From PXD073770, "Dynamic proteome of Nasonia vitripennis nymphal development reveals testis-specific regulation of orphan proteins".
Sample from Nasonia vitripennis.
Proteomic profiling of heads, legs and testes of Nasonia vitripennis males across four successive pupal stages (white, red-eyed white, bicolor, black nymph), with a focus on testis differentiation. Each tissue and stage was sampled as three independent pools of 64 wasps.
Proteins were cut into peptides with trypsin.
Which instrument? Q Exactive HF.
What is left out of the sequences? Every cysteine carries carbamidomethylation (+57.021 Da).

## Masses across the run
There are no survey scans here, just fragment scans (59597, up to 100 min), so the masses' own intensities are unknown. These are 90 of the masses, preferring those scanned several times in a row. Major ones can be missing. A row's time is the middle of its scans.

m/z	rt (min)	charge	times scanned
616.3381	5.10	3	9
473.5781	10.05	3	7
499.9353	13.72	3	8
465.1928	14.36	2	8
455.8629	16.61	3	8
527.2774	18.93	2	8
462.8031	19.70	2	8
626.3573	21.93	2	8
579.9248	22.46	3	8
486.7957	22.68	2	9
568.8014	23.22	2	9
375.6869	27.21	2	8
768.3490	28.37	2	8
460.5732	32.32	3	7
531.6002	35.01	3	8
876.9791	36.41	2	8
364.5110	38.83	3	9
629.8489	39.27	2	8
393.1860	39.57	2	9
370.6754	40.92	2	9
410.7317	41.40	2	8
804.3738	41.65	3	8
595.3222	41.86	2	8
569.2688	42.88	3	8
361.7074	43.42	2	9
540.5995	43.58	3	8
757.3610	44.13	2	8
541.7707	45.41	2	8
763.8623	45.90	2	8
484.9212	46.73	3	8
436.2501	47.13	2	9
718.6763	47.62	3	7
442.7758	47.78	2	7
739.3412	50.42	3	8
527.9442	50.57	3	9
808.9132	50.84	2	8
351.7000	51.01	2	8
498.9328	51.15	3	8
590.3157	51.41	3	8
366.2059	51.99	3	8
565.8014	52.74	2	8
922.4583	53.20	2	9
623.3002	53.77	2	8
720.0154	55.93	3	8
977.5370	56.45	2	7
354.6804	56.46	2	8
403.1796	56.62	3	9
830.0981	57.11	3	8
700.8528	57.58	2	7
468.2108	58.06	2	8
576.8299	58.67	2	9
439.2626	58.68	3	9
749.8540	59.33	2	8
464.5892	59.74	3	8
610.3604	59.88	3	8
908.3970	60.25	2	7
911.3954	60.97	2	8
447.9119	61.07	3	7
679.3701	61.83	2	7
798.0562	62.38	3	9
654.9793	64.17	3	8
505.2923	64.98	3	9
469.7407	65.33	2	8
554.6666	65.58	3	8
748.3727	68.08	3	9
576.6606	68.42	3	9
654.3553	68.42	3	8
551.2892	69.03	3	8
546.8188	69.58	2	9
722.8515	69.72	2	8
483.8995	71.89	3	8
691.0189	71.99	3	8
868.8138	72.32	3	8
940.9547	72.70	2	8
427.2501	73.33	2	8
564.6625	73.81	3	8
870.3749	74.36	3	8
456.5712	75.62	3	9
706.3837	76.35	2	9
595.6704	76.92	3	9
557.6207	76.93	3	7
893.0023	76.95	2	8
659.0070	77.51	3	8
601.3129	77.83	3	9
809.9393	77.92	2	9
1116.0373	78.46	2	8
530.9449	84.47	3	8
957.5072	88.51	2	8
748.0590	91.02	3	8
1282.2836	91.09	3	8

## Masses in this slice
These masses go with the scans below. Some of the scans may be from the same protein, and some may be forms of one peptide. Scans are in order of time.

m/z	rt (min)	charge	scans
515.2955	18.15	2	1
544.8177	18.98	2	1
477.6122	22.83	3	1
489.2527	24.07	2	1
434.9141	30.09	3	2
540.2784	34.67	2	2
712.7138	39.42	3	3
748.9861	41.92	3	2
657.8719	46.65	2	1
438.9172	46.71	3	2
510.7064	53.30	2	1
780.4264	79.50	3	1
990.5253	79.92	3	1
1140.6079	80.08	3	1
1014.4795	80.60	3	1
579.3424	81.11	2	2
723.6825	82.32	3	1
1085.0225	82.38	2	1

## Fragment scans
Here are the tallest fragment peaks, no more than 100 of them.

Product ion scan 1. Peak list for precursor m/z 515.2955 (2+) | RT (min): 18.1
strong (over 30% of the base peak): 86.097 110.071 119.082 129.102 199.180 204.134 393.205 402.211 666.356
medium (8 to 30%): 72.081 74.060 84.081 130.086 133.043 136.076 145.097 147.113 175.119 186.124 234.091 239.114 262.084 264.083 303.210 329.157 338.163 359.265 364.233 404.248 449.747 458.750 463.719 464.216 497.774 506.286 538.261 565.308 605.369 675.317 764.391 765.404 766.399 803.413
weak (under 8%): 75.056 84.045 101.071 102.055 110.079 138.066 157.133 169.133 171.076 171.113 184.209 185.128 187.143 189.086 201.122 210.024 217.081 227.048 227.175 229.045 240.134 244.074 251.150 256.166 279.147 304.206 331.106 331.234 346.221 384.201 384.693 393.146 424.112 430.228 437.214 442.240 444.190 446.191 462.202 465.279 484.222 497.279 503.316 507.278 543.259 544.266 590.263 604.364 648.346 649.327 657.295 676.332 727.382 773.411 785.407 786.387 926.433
Possible sequences:
1) LLHTFDRK | high, 99%
From: NADP-dependent oxidoreductase domain-containing protein (A0A7M6W5M5)
Peak assignments: 147.11 y(1) +K | 303.21 y(2) +R | 565.31 y(4) +FD | 666.36 y(5) +T | 803.41 y(6) +H | 402.21 y(6)++ | 458.75 y(7)++ +L | 227.18 b(2) +LL | 364.23 b(3) +H | 465.28 b(4) +T | 727.38 b(6) +FD | 442.24 b(7)++ +R | 129.10 y(1)-H2O | 130.09 y(1)-NH3 | 648.35 y(5)-H2O | 649.33 y(5)-NH3 | 785.41 y(6)-H2O | 786.39 y(6)-NH3 | 393.21 y(6)-H2O++ | 449.75 y(7)-H2O++ | 346.22 b(3)-H2O | 199.18 a(2) | 506.29 precursor-H2O++ | 239.11 int HT | 251.15 int LH | 74.06 immonium T | 84.08 immonium K-NH3 | 86.10 immonium L/I | 110.07 immonium H

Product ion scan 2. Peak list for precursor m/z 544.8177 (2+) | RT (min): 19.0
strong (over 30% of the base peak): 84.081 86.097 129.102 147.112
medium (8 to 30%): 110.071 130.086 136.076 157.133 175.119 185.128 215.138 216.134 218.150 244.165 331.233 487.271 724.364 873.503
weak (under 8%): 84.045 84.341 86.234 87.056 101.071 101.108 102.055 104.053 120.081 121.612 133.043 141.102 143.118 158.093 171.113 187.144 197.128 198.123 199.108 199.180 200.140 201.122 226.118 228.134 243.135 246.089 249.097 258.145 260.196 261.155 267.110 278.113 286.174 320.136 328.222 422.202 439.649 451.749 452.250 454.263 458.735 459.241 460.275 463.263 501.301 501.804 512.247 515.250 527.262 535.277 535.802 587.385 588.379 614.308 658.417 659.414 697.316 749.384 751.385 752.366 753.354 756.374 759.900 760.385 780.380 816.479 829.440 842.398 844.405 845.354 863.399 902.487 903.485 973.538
Possible sequences:
1) SKGGTAVEVIK | high, 99%
From: NADP-dependent oxidoreductase domain-containing protein (A0A7M6W5M5)
Peak assignments: 147.11 y(1) +K | 260.20 y(2) +I | 658.42 y(6) | 816.48 y(8) +GT | 873.50 y(9) +G | 501.30 y(10)++ +K | 216.13 b(2) +SK | 829.44 b(9) | 129.10 y(1)-H2O | 130.09 y(1)-NH3 | 198.12 b(2)-H2O | 199.11 b(2)-NH3 | 84.05 immonium E-H2O | 84.08 immonium K-NH3 | 86.10 immonium L/I | 101.11 immonium K | 102.06 immonium E

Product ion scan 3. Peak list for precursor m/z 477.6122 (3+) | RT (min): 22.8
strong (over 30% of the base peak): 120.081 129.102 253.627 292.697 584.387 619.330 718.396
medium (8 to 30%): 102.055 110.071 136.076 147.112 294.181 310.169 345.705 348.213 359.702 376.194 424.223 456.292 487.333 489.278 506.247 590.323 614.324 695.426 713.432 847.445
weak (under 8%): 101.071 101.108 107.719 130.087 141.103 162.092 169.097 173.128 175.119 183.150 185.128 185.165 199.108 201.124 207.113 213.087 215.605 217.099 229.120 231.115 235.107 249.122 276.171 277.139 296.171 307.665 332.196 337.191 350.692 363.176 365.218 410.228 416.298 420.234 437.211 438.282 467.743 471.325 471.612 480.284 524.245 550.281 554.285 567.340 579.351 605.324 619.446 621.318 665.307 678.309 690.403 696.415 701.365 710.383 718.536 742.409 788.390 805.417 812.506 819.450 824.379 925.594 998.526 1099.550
Possible sequences:
1) HRPDLVEPALRK | high, 99%
From: NADP-dependent oxidoreductase domain-containing protein (A0A7M6W5M5)
Peak assignments: 147.11 y(1) +K | 416.30 y(3) +LR | 487.33 y(4) +A | 584.39 y(5) +P | 292.70 y(5)++ | 713.43 y(6) +E | 812.51 y(7) +V | 506.25 b(4) | 253.63 b(4)++ | 619.33 b(5) +L | 310.17 b(5)++ | 718.40 b(6) +V | 359.70 b(6)++ | 847.45 b(7) +E | 424.22 b(7)++ | 129.10 y(1)-H2O | 130.09 y(1)-NH3 | 695.43 y(6)-H2O | 348.21 y(6)-H2O++ | 277.14 b(2)-NH3 | 701.37 b(6)-NH3 | 690.40 a(6) | 819.45 a(7) | 471.61 precursor-H2O+++ | 141.10 int PA-CO | 169.10 int PA | 185.13 int AL | 201.12 int DL-CO | 213.09 int PD | 229.12 int DL | 438.28 int PALR | 554.29 int PDLVE | 101.11 immonium K | 102.06 immonium E | 110.07 immonium H
Apparently also in the isolation window: FSQTIGGSR, charge 2, m/z 476.75; its peaks: 175.12 y(1) | 235.11 b(2) | 376.19 y(4) | 489.28 y(5) | 590.32 y(6) | 805.42 y(8)

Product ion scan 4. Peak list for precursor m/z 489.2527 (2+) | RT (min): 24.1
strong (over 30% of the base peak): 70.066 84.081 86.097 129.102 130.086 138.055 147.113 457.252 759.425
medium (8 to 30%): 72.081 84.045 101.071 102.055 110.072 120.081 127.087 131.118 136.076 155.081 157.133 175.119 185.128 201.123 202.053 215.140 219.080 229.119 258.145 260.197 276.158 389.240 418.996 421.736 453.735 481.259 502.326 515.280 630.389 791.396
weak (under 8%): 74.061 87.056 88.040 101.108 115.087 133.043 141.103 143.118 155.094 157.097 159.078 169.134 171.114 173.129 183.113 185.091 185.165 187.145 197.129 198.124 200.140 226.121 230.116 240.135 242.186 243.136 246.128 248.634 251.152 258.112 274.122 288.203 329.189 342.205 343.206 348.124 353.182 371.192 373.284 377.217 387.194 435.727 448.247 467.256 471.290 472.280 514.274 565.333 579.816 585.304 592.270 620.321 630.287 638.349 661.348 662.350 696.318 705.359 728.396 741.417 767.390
Possible sequences:
1) AM[Oxidation]EQILEK | high, 99%
From: NADP-dependent oxidoreductase domain-containing protein (A0A7M6W5M5)
Peak assignments: 147.11 y(1) +K | 276.16 y(2) +E | 389.24 y(3) +L | 502.33 y(4) +I | 630.39 y(5) +Q | 759.43 y(6) +E | 453.74 y(7)++ +M[Oxidation] | 219.08 b(2) +AM[Oxidation] | 348.12 b(3) +E | 129.10 y(1)-H2O | 130.09 y(1)-NH3 | 258.15 y(2)-H2O | 741.42 y(6)-H2O | 421.74 y(7)-CH4SO++ | 155.08 b(2)-CH4SO | 638.35 b(6)-CH4SO | 767.39 b(7)-CH4SO | 457.25 precursor-CH4SO++ | 353.18 int EQI-H2O | 371.19 int EQI | 84.05 immonium E-H2O | 84.08 immonium K-NH3 | 86.10 immonium L/I | 101.07 immonium Q | 101.11 immonium K | 102.06 immonium E

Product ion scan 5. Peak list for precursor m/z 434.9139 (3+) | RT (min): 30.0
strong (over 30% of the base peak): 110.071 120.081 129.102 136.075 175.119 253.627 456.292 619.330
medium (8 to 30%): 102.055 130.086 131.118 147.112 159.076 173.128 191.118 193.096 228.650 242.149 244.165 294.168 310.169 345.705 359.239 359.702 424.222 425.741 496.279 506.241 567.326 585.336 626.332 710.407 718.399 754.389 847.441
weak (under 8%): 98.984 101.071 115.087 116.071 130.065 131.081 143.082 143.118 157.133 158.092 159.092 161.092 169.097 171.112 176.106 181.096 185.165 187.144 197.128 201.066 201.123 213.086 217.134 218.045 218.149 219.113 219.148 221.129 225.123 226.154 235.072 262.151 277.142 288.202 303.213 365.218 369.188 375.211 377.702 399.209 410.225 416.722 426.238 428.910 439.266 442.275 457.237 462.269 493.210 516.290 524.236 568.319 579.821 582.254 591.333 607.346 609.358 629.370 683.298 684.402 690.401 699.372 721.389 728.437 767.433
Compared with scan 3, the neutral mass is about 128.09 Da lighter. The peaks in common include scan 3's b(4), b(4)++, b(5), b(5)++, b(6), b(6)++, b(7) and b(7)++. Shifted by that mass, divided by the ion's charge: scan 3's y(3) to 288.20 (y(2) here), y(4) to 359.24 (y(3) here), y(5) to 456.29 (y(4) here), y(5)++ to 228.65 (y(4)++ here), y(6) to 585.34 (y(5) here).
Possible sequences:
1) HRPDLVEPALR | high, 99%
From: NADP-dependent oxidoreductase domain-containing protein (A0A7M6W5M5)
Peak assignments: 175.12 y(1) +R | 288.20 y(2) +L | 359.24 y(3) +A | 456.29 y(4) +P | 228.65 y(4)++ | 585.34 y(5) +E | 684.40 y(6) +V | 294.17 b(2) +HR | 506.24 b(4) +PD | 253.63 b(4)++ | 619.33 b(5) +L | 310.17 b(5)++ | 718.40 b(6) +V | 359.70 b(6)++ | 847.44 b(7) +E | 424.22 b(7)++ | 158.09 y(1)-NH3 | 439.27 y(4)-NH3 | 567.33 y(5)-H2O | 496.28 y(9)-H2O++ | 277.14 b(2)-NH3 | 591.33 a(5) | 690.40 a(6) | 428.91 precursor-H2O+++ | 169.10 int PA | 213.09 int PD | 369.19 int RPD | 102.06 immonium E | 110.07 immonium H

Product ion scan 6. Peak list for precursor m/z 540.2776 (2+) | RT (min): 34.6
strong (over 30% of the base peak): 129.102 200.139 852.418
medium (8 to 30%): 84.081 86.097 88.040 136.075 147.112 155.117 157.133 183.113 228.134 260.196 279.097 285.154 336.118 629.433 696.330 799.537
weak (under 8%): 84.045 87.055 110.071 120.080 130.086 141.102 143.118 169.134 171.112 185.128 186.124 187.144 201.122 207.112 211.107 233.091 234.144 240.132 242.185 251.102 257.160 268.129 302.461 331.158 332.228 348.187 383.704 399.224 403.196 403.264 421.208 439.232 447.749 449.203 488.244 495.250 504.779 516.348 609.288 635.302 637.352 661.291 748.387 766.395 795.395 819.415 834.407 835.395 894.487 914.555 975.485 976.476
Possible sequences:
1) NIGVSNFNSK | high, 99%
From: NADP-dependent oxidoreductase domain-containing protein (A0A7M6W5M5)
Peak assignments: 147.11 y(1) +K | 234.14 y(2) +S | 348.19 y(3) +N | 495.25 y(4) +F | 696.33 y(6) +SN | 795.40 y(7) +V | 852.42 y(8) +G | 228.13 b(2) +NI | 285.15 b(3) +G | 129.10 y(1)-H2O | 130.09 y(1)-NH3 | 331.16 y(3)-NH3 | 834.41 y(8)-H2O | 835.40 y(8)-NH3 | 211.11 b(2)-NH3 | 268.13 b(3)-NH3 | 87.06 a(1) | 200.14 a(2) | 257.16 a(3) | 143.12 int IG-CO | 171.11 int IG | 84.08 immonium K-NH3 | 86.10 immonium L/I | 120.08 immonium F
Apparently also in the isolation window: YDGIILAGKK, charge 2, m/z 539.32; its peaks: 279.10 b(2) | 332.23 y(3) | 336.12 b(3) | 403.26 y(4) | 449.20 b(4) | 516.35 y(5) | 629.43 y(6) | 799.54 y(8)

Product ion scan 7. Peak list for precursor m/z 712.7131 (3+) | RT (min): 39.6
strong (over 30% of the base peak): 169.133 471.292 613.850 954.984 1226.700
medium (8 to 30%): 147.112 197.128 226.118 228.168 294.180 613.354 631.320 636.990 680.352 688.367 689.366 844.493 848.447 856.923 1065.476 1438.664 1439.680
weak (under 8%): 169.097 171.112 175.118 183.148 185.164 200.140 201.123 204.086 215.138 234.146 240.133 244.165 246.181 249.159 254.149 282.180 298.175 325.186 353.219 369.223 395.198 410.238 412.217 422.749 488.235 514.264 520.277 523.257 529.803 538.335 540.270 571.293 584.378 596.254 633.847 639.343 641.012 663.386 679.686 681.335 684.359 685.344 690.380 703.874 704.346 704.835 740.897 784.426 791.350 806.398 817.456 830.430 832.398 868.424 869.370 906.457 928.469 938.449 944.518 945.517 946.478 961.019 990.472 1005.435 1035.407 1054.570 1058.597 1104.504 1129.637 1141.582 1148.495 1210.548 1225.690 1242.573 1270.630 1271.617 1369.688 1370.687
Possible sequences:
1) VKPVTNQVECHPYLPQVK | high, 99%
From: NADP-dependent oxidoreductase domain-containing protein (A0A7M6W5M5)
Peak assignments: 147.11 y(1) +K | 246.18 y(2) +V | 471.29 y(4) +PQ | 584.38 y(5) +L | 844.49 y(7) +PY | 422.75 y(7)++ | 1141.58 y(9) +CH | 571.29 y(9)++ | 1270.63 y(10) +E | 1369.69 y(11) +V | 685.34 y(11)++ | 806.40 y(13)++ +NQ | 856.92 y(14)++ +T | 906.46 y(15)++ +V | 954.98 y(16)++ +P | 636.99 y(16)+++ | 679.69 y(17)+++ +K | 228.17 b(2) +VK | 946.48 y(16)-NH3++ | 298.18 int PVT | 325.19 int PQV | 412.22 int PVTN | 639.34 int PVTNQV | 1370.69 y(11) M+1
Apparently also in the isolation window: PVPAIQKPAPEFK, charge 2, m/z 711.41; its peaks: 197.13 b(2) | 294.18 b(3) | 520.28 y(4) | 688.37 y(6) | 944.52 y(8) | 1225.69 y(11)

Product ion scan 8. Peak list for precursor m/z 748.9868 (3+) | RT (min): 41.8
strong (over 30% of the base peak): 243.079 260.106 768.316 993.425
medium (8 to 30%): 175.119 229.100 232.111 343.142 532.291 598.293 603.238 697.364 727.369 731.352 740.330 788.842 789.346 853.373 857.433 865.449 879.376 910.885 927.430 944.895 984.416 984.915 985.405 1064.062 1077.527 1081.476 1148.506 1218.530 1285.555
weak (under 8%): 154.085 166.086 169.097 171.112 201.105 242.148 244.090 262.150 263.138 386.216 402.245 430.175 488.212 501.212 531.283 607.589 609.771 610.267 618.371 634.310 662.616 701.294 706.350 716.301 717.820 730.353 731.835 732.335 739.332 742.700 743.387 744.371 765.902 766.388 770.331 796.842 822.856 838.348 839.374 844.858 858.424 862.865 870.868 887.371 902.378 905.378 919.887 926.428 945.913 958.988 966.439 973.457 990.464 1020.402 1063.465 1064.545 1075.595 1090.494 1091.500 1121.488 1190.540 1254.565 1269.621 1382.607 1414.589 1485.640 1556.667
Possible sequences:
1) VCPMNSAAEHKDHPFNEDF | high, 99%
From: NADP-dependent oxidoreductase domain-containing protein (A0A7M6W5M5)
Peak assignments: 166.09 y(1) +F | 768.32 y(6) | 905.38 y(7) +H | 1020.40 y(8) +D | 1148.51 y(9) +K | 1285.56 y(10) +H | 1414.59 y(11) +E | 1485.64 y(12) +A | 1556.67 y(13) +A | 879.38 y(15)++ +NS | 944.90 y(16)++ +M | 993.43 y(17)++ +P | 662.62 y(17)+++ | 260.11 b(2) +VC | 887.37 y(7)-H2O | 770.33 y(13)-NH3++ | 870.87 y(15)-NH3++ | 984.42 y(17)-H2O++ | 984.92 y(17)-NH3++ | 232.11 a(2) | 343.14 int PMN | 430.18 int PMNS | 488.21 int PFNE | 501.21 int PMNSA | 603.24 int PFNED

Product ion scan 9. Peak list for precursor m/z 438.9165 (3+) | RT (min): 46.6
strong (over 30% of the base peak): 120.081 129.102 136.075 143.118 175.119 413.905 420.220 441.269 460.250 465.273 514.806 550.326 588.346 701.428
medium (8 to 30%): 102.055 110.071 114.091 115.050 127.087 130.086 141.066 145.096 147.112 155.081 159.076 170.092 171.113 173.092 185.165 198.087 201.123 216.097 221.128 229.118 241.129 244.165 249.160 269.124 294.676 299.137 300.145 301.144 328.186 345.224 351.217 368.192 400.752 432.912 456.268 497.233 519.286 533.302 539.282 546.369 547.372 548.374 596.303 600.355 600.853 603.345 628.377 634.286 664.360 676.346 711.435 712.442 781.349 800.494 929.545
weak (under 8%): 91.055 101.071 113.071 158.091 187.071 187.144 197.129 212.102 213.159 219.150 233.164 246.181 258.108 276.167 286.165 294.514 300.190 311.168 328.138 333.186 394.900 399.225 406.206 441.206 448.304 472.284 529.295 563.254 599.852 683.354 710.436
Possible sequences:
1) GGTAVEVIKDAVR | high, 99%
From: NADP-dependent oxidoreductase domain-containing protein (A0A7M6W5M5)
Peak assignments: 175.12 y(1) +R | 345.22 y(3) +AV | 460.25 y(4) +D | 588.35 y(5) +K | 294.68 y(5)++ | 701.43 y(6) +I | 351.22 y(6)++ | 800.49 y(7) +V | 400.75 y(7)++ | 929.55 y(8) +E | 465.27 y(8)++ | 514.81 y(9)++ +V | 550.33 y(10)++ +A | 600.85 y(11)++ +T | 115.05 b(2) +GG | 216.10 b(3) +T | 158.09 y(1)-NH3 | 286.17 y(5)-NH3++ | 456.27 y(8)-H2O++ | 198.09 b(3)-H2O | 269.12 b(4)-H2O | 368.19 b(5)-H2O | 497.23 b(6)-H2O | 596.30 b(7)-H2O | 432.91 precursor-H2O+++ | 328.19 int VEV | 399.23 int AVEV | 441.27 int VEVI | 102.06 immonium E

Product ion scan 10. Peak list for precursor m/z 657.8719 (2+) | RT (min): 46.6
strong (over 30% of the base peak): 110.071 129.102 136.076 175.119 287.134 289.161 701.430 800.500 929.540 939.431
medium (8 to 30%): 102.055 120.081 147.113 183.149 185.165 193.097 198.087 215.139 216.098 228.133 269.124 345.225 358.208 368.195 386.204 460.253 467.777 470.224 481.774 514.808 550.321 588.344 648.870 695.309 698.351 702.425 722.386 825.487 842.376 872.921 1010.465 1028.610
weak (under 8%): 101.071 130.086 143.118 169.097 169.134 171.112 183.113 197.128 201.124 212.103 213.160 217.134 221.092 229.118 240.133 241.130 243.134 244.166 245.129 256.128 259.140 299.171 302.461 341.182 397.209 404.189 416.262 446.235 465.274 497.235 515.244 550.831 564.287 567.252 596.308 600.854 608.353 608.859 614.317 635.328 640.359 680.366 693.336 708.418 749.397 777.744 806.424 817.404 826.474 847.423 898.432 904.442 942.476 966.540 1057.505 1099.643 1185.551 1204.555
The same neutral mass as scan 9, in a different charge state and at about the same time. The peaks in common include that scan's y(5), y(6), y(7), y(8), y(8)++, y(9)++, y(10)++ and y(11)++.
Possible sequences:
1) GGTAVEVIKDAVR | high, 99%
From: NADP-dependent oxidoreductase domain-containing protein (A0A7M6W5M5)
Peak assignments: 175.12 y(1) +R | 345.23 y(3) +AV | 460.25 y(4) +D | 588.34 y(5) +K | 701.43 y(6) +I | 800.50 y(7) +V | 929.54 y(8) +E | 465.27 y(8)++ | 1028.61 y(9) +V | 514.81 y(9)++ | 1099.64 y(10) +A | 550.32 y(10)++ | 600.85 y(11)++ +T | 216.10 b(3) +GGT | 287.13 b(4) +A | 386.20 b(5) +V | 515.24 b(6) +E | 614.32 b(7) +V | 198.09 b(3)-H2O | 269.12 b(4)-H2O | 368.20 b(5)-H2O | 497.24 b(6)-H2O | 596.31 b(7)-H2O | 259.14 a(4) | 358.21 a(5) | 648.87 precursor-H2O++ | 102.06 immonium E

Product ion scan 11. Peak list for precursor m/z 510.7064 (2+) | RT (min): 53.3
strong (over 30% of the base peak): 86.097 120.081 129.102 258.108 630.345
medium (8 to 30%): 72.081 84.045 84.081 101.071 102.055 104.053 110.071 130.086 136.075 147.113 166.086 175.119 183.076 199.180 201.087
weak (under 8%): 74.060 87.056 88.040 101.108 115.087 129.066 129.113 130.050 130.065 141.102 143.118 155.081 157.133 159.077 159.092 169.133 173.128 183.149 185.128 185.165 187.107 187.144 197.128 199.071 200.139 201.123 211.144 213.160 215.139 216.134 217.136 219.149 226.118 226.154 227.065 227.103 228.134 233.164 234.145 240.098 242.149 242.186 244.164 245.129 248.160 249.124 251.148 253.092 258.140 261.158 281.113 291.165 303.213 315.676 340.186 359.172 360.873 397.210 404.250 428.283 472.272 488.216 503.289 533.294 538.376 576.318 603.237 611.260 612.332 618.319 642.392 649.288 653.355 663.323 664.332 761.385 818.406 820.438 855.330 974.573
Possible sequences:
1) DHPFNEDF | fairly high, 90%
From: NADP-dependent oxidoreductase domain-containing protein (A0A7M6W5M5)
Peak assignments: 166.09 y(1) +F | 281.11 y(2) +D | 253.09 b(2) +DH | 611.26 b(5) +PFN | 855.33 b(7) +ED | 88.04 a(1) | 84.05 immonium E-H2O | 87.06 immonium N | 102.06 immonium E | 110.07 immonium H | 120.08 immonium F

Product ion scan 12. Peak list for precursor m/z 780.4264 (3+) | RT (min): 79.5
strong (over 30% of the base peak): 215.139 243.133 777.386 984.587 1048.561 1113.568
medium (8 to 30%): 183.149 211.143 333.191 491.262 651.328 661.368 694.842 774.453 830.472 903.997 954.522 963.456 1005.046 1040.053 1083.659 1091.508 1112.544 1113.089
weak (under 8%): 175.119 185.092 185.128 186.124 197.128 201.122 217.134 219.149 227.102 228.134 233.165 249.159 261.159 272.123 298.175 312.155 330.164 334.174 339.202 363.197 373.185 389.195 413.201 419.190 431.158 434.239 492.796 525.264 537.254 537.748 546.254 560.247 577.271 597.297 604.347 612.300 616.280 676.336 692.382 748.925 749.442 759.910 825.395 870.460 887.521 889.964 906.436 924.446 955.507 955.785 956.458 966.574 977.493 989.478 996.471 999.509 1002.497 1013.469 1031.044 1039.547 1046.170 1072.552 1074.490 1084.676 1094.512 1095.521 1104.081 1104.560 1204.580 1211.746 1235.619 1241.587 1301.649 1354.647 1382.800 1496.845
Possible sequences:
1) IESTTFYNGNKVPILGLGTWK as its M+1 isotope | high, 99%
From: NADP-dependent oxidoreductase domain-containing protein (A0A7M6W5M5)
Peak assignments: 333.19 y(2) +WK | 434.24 y(3) +T | 491.26 y(4) +G | 604.35 y(5) +L | 661.37 y(6) +G | 774.45 y(7) +L | 887.52 y(8) +I | 984.59 y(9) +P | 492.80 y(9)++ | 1083.66 y(10) +V | 1211.75 y(11) +K | 1382.80 y(13) +GN | 1496.85 y(14) +N | 748.93 y(14)++ | 830.47 y(15)++ +Y | 904.00 y(16)++ +F | 954.52 y(17)++ +T | 1005.05 y(18)++ +T | 1048.56 y(19)++ +S | 1113.09 y(20)++ +E | 243.13 b(2) +IE | 330.16 b(3) +S | 1013.47 b(9) | 1354.65 b(12) +NKV | 966.57 y(9)-H2O | 1039.55 y(19)-H2O++ | 1040.05 y(19)-NH3++ | 1104.08 y(20)-H2O++ | 1104.56 y(20)-NH3++ | 312.16 b(3)-H2O | 413.20 b(4)-H2O | 215.14 a(2) | 183.15 int PI-CO | 197.13 int VP | 211.14 int PI | 228.13 int GLG

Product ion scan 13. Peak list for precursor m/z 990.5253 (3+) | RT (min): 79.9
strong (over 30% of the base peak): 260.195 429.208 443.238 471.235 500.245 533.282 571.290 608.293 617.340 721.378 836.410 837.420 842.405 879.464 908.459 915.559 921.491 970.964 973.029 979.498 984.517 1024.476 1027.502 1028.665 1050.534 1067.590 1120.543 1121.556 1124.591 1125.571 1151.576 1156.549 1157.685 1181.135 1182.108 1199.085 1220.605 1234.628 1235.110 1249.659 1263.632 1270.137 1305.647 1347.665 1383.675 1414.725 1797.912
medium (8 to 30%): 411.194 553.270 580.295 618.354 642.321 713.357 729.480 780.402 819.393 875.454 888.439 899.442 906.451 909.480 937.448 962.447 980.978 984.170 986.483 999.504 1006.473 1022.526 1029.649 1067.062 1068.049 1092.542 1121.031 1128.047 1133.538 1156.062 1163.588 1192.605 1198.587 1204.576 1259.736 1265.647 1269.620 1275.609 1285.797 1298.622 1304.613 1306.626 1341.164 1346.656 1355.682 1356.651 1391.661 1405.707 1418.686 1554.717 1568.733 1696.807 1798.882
Possible sequences:
1) IGYHHIDTSPVYGNEKEIGEAITALLK as its M+1 isotope | high, 99%
From: NADP-dependent oxidoreductase domain-containing protein (A0A7M6W5M5)
Peak assignments: 260.20 y(2) +LK | 729.48 y(7) | 915.56 y(9) +GE | 1157.69 y(11) +EI | 1285.80 y(12) +K | 973.03 y(18)++ | 1067.06 y(20)++ +TS | 1124.59 y(21)++ +D | 1181.14 y(22)++ +I | 1249.66 y(23)++ +H | 471.24 b(4) | 608.29 b(5) +H | 721.38 b(6) +I | 836.41 b(7) +D | 937.45 b(8) +T | 1024.48 b(9) +S | 1121.56 b(10) +P | 1220.61 b(11) +V | 1383.68 b(12) +Y | 1554.72 b(14) +GN | 842.41 b(15)++ +E | 906.45 b(16)++ +K | 970.96 b(17)++ +E | 1027.50 b(18)++ +I | 1120.54 b(20)++ +GE | 1156.06 b(21)++ +A | 1298.62 b(24)++ +ITA | 1006.47 b(9)-H2O | 962.45 b(17)-NH3++ | 1346.66 b(25)-NH3++ | 443.24 a(4) | 580.30 a(5) | 1192.61 a(11) | 1355.68 a(12) | 984.17 precursor-H2O+++ | 984.52 precursor-NH3+++ | 429.21 int GNEK | 837.42 b(7) M+1

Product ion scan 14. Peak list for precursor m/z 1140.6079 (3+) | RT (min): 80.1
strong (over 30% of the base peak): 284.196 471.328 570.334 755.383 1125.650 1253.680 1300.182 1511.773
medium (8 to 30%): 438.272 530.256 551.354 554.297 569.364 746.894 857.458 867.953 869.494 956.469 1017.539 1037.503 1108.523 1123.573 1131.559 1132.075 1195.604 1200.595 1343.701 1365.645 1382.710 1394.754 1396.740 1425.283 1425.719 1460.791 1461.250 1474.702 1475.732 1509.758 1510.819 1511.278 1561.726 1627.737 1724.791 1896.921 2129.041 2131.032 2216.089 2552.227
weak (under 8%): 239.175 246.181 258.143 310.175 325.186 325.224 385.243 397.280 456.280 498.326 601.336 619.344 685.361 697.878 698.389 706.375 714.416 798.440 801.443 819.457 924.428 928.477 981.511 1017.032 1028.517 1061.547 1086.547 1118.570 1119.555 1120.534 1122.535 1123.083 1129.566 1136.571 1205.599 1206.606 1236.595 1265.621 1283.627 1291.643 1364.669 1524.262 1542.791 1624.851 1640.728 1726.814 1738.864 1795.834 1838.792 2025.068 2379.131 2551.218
Possible sequences:
1) GILITAYSPLGSPDRPWAQ[Deamidated]PGDPSLLEDPKVK as its M+1 isotope | fairly high, 90%
From: NADP-dependent oxidoreductase domain-containing protein (A0A7M6W5M5)
Peak assignments: 246.18 y(2) +VK | 471.33 y(4) +PK | 1125.65 y(10) | 1394.75 y(13) +PGD | 697.88 y(13)++ | 1017.54 y(18)++ | 1123.57 y(20)++ +PD | 1195.60 y(22)++ +GS | 1425.72 y(26)++ | 1461.25 y(27)++ +A | 1511.77 y(28)++ +T | 1624.85 y(30)++ +LI | 284.20 b(3) +GIL | 397.28 b(4) +I | 498.33 b(5) +T | 569.36 b(6) +A | 819.46 b(8) +YS | 2025.07 b(19) | 1061.55 b(20)++ +P | 551.35 b(6)-H2O | 714.42 b(7)-H2O | 801.44 b(8)-H2O | 1343.70 b(26)-H2O++ | 258.14 int LGS | 325.22 int PKV

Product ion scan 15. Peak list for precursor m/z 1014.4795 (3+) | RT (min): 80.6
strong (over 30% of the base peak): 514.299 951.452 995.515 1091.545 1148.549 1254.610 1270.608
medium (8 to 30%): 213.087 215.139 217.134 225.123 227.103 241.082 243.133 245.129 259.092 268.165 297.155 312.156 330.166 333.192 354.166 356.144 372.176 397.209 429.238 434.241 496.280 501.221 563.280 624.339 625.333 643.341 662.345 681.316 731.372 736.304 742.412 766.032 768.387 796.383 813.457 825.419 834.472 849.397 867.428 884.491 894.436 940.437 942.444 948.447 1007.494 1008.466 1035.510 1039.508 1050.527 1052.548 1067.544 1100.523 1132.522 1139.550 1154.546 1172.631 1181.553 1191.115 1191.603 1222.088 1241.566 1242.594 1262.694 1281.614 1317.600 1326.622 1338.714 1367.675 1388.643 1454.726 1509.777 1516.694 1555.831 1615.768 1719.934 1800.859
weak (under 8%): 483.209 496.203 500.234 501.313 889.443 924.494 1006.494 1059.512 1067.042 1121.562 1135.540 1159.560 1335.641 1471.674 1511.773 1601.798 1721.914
Possible sequences:
1) ELEEPFPEGPDGKVQFSDVDYVETWK as its M+1 isotope | high, 99%
From: NADP-dependent oxidoreductase domain-containing protein (A0A7M6W5M5)
Peak assignments: 333.19 y(2) +WK | 434.24 y(3) +T | 563.28 y(4) +E | 662.35 y(5) +V | 825.42 y(6) +Y | 940.44 y(7) +D | 1039.51 y(8) +V | 1154.55 y(9) +D | 1241.57 y(10) +S | 1388.64 y(11) +F | 1516.69 y(12) +Q | 1615.77 y(13) +V | 1800.86 y(15) +GK | 1035.51 y(18)++ +GPD | 1148.55 y(20)++ +PE | 1222.09 y(21)++ +F | 1270.61 y(22)++ +P | 243.13 b(2) +EL | 372.18 b(3) +E | 501.22 b(4) +E | 1139.55 y(20)-H2O++ | 1326.62 y(23)-NH3++ | 225.12 b(2)-H2O | 354.17 b(3)-H2O | 483.21 b(4)-H2O | 215.14 a(2) | 1008.47 precursor-NH3+++ | 312.16 int VET-H2O | 330.17 int VET | 356.14 int EEP | 496.20 int PEGPD | 625.33 int PDGKVQ

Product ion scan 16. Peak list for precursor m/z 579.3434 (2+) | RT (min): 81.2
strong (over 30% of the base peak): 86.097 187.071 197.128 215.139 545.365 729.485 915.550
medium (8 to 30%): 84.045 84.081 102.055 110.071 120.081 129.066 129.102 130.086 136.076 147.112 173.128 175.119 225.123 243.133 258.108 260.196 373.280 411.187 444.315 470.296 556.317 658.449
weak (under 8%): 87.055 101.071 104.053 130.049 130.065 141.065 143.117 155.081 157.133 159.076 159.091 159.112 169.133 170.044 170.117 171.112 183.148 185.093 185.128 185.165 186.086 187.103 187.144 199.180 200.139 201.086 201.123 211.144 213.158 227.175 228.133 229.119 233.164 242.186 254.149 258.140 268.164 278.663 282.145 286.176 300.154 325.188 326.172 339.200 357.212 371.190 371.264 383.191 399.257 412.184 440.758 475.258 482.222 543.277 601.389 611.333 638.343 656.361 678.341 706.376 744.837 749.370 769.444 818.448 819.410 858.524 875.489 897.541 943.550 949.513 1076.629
Possible sequences:
1) EIGEAITALLK | high, 99%
From: NADP-dependent oxidoreductase domain-containing protein (A0A7M6W5M5)
Peak assignments: 147.11 y(1) +K | 260.20 y(2) +L | 373.28 y(3) +L | 444.32 y(4) +A | 545.37 y(5) +T | 658.45 y(6) +I | 729.49 y(7) +A | 858.52 y(8) +E | 915.55 y(9) +G | 243.13 b(2) +EI | 300.15 b(3) +G | 129.10 y(1)-H2O | 130.09 y(1)-NH3 | 242.19 y(2)-H2O | 897.54 y(9)-H2O | 225.12 b(2)-H2O | 282.15 b(3)-H2O | 411.19 b(4)-H2O | 482.22 b(5)-H2O | 102.06 a(1) | 215.14 a(2) | 143.12 int IG-CO | 157.13 int AI-CO | 159.08 int GE-CO | 171.11 int IG | 185.13 int AI | 187.07 int GE | 199.18 int LL-CO | 201.09 int EA | 227.18 int LL | 258.11 int GEA | 268.16 int AIT-H2O | 286.18 int AIT | 357.21 int AITA | 371.19 int IGEA | 399.26 int ITAL | 84.05 immonium E-H2O | 84.08 immonium K-NH3 | 86.10 immonium L/I

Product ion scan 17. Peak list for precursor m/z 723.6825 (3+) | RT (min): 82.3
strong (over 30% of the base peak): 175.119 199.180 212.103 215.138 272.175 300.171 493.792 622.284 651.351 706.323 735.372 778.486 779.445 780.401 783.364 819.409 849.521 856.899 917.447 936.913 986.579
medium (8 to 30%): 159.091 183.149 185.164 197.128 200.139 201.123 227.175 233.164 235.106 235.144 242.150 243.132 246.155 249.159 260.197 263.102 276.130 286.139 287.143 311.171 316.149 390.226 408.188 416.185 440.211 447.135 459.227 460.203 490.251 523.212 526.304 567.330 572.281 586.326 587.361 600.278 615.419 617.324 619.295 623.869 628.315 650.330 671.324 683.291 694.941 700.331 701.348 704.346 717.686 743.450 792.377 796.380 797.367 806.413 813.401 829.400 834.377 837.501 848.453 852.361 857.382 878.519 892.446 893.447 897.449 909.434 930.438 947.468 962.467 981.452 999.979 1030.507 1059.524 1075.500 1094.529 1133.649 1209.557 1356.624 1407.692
Possible sequences:
1) LQENTNIFDFQLSEDDIK | high, 99%
From: NADP-dependent oxidoreductase domain-containing protein (A0A7M6W5M5)
Peak assignments: 260.20 y(2) +IK | 490.25 y(4) +DD | 619.30 y(5) +E | 706.32 y(6) +S | 819.41 y(7) +L | 947.47 y(8) +Q | 1094.53 y(9) +F | 1209.56 y(10) +D | 1356.62 y(11) +F | 735.37 y(12)++ +I | 792.38 y(13)++ +N | 242.15 b(2) +LQ | 700.33 b(6) | 813.40 b(7) +I | 1075.50 b(9) +FD | 930.44 y(8)-NH3 | 783.36 y(13)-H2O++ | 683.29 b(6)-NH3 | 796.38 b(7)-NH3 | 717.69 precursor-H2O+++ | 447.14 int SEDD

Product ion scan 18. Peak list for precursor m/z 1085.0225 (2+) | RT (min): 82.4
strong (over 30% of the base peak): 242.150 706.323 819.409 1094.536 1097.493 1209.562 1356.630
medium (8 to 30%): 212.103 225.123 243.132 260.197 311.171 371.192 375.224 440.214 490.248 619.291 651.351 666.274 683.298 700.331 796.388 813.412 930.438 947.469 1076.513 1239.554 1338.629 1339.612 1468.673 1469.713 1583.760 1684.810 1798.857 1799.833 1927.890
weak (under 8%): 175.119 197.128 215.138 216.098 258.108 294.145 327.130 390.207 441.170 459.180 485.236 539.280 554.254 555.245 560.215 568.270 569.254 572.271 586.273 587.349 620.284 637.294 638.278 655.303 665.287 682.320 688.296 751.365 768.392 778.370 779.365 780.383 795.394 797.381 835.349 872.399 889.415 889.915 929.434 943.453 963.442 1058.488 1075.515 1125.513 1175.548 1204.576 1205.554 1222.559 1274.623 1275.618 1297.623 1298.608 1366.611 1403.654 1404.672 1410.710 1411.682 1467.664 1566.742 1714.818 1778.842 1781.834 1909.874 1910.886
Same neutral mass as scan 17, at another charge and at about the same time. The peaks in common include scan 17's y(4), y(5), y(6), y(7), y(8), y(9), y(10) and y(11).
Possible sequences:
1) LQENTNIFDFQLSEDDIK | high, 99%
From: NADP-dependent oxidoreductase domain-containing protein (A0A7M6W5M5)
Peak assignments: 260.20 y(2) +IK | 375.22 y(3) +D | 490.25 y(4) +D | 619.29 y(5) +E | 706.32 y(6) +S | 819.41 y(7) +L | 947.47 y(8) +Q | 1094.54 y(9) +F | 1209.56 y(10) +D | 1356.63 y(11) +F | 1469.71 y(12) +I | 1583.76 y(13) +N | 1684.81 y(14) +T | 1798.86 y(15) +N | 1927.89 y(16) +E | 242.15 b(2) +LQ | 371.19 b(3) +E | 485.24 b(4) +N | 700.33 b(6) +TN | 813.41 b(7) +I | 1075.52 b(9) +FD | 1222.56 b(10) +F | 930.44 y(8)-NH3 | 1338.63 y(11)-H2O | 1339.61 y(11)-NH3 | 1566.74 y(13)-NH3 | 1781.83 y(15)-NH3 | 1910.89 y(16)-NH3 | 225.12 b(2)-NH3 | 568.27 b(5)-H2O | 569.25 b(5)-NH3 | 682.32 b(6)-H2O | 683.30 b(6)-NH3 | 795.39 b(7)-H2O | 796.39 b(7)-NH3 | 943.45 b(8)-NH3 | 1058.49 b(9)-NH3 | 1204.58 b(10)-H2O | 1205.55 b(10)-NH3 | 1076.51 precursor-NH3++ | 216.10 int NT | 258.11 int QE | 459.18 int ENTN
Apparently also in the isolation window: ELFPNVEVNTDEEPM[Oxidation]LFK, charge 2, m/z 1084.01; its peaks: 243.13 b(2) | 651.35 y(5) | 1125.51 y(9) | 1239.55 y(10) | 1467.66 y(12)

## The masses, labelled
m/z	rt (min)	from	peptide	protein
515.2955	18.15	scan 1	LLHTFDRK	NADP-dependent oxidoreductase domain-containing protein (A0A7M6W5M5)
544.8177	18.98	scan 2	SKGGTAVEVIK	NADP-dependent oxidoreductase domain-containing protein (A0A7M6W5M5)
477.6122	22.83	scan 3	HRPDLVEPALRK	NADP-dependent oxidoreductase domain-containing protein (A0A7M6W5M5)
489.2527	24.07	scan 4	AM[Oxidation]EQILEK	NADP-dependent oxidoreductase domain-containing protein (A0A7M6W5M5)
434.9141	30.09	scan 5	HRPDLVEPALR	NADP-dependent oxidoreductase domain-containing protein (A0A7M6W5M5)
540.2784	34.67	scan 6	NIGVSNFNSK	NADP-dependent oxidoreductase domain-containing protein (A0A7M6W5M5)
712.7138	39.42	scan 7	VKPVTNQVECHPYLPQVK	NADP-dependent oxidoreductase domain-containing protein (A0A7M6W5M5)
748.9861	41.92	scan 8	VCPMNSAAEHKDHPFNEDF	NADP-dependent oxidoreductase domain-containing protein (A0A7M6W5M5)
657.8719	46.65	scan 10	GGTAVEVIKDAVR	NADP-dependent oxidoreductase domain-containing protein (A0A7M6W5M5)
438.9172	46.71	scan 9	GGTAVEVIKDAVR	NADP-dependent oxidoreductase domain-containing protein (A0A7M6W5M5)
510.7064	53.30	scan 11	DHPFNEDF	NADP-dependent oxidoreductase domain-containing protein (A0A7M6W5M5)
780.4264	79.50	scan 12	IESTTFYNGNKVPILGLGTWK as its M+1 isotope	NADP-dependent oxidoreductase domain-containing protein (A0A7M6W5M5)
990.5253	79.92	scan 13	IGYHHIDTSPVYGNEKEIGEAITALLK as its M+1 isotope	NADP-dependent oxidoreductase domain-containing protein (A0A7M6W5M5)
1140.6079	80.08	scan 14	GILITAYSPLGSPDRPWAQ[Deamidated]PGDPSLLEDPKVK as its M+1 isotope	NADP-dependent oxidoreductase domain-containing protein (A0A7M6W5M5)
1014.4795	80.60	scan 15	ELEEPFPEGPDGKVQFSDVDYVETWK as its M+1 isotope	NADP-dependent oxidoreductase domain-containing protein (A0A7M6W5M5)
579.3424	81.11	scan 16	EIGEAITALLK	NADP-dependent oxidoreductase domain-containing protein (A0A7M6W5M5)
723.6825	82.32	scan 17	LQENTNIFDFQLSEDDIK	NADP-dependent oxidoreductase domain-containing protein (A0A7M6W5M5)
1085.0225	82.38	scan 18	LQENTNIFDFQLSEDDIK	NADP-dependent oxidoreductase domain-containing protein (A0A7M6W5M5)

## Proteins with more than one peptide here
- Scans 1, 2, 3, 4, 5, 6, 7, 8, 9, 10, 11, 12, 13, 14, 15, 16, 17 and 18: 16 peptides of NADP-dependent oxidoreductase domain-containing protein (A0A7M6W5M5). These scans cover residues 31-93, 113-124, 147-180, 185-194, 205-222, 231-262, 297-322 and 325-343 of its 343 residues.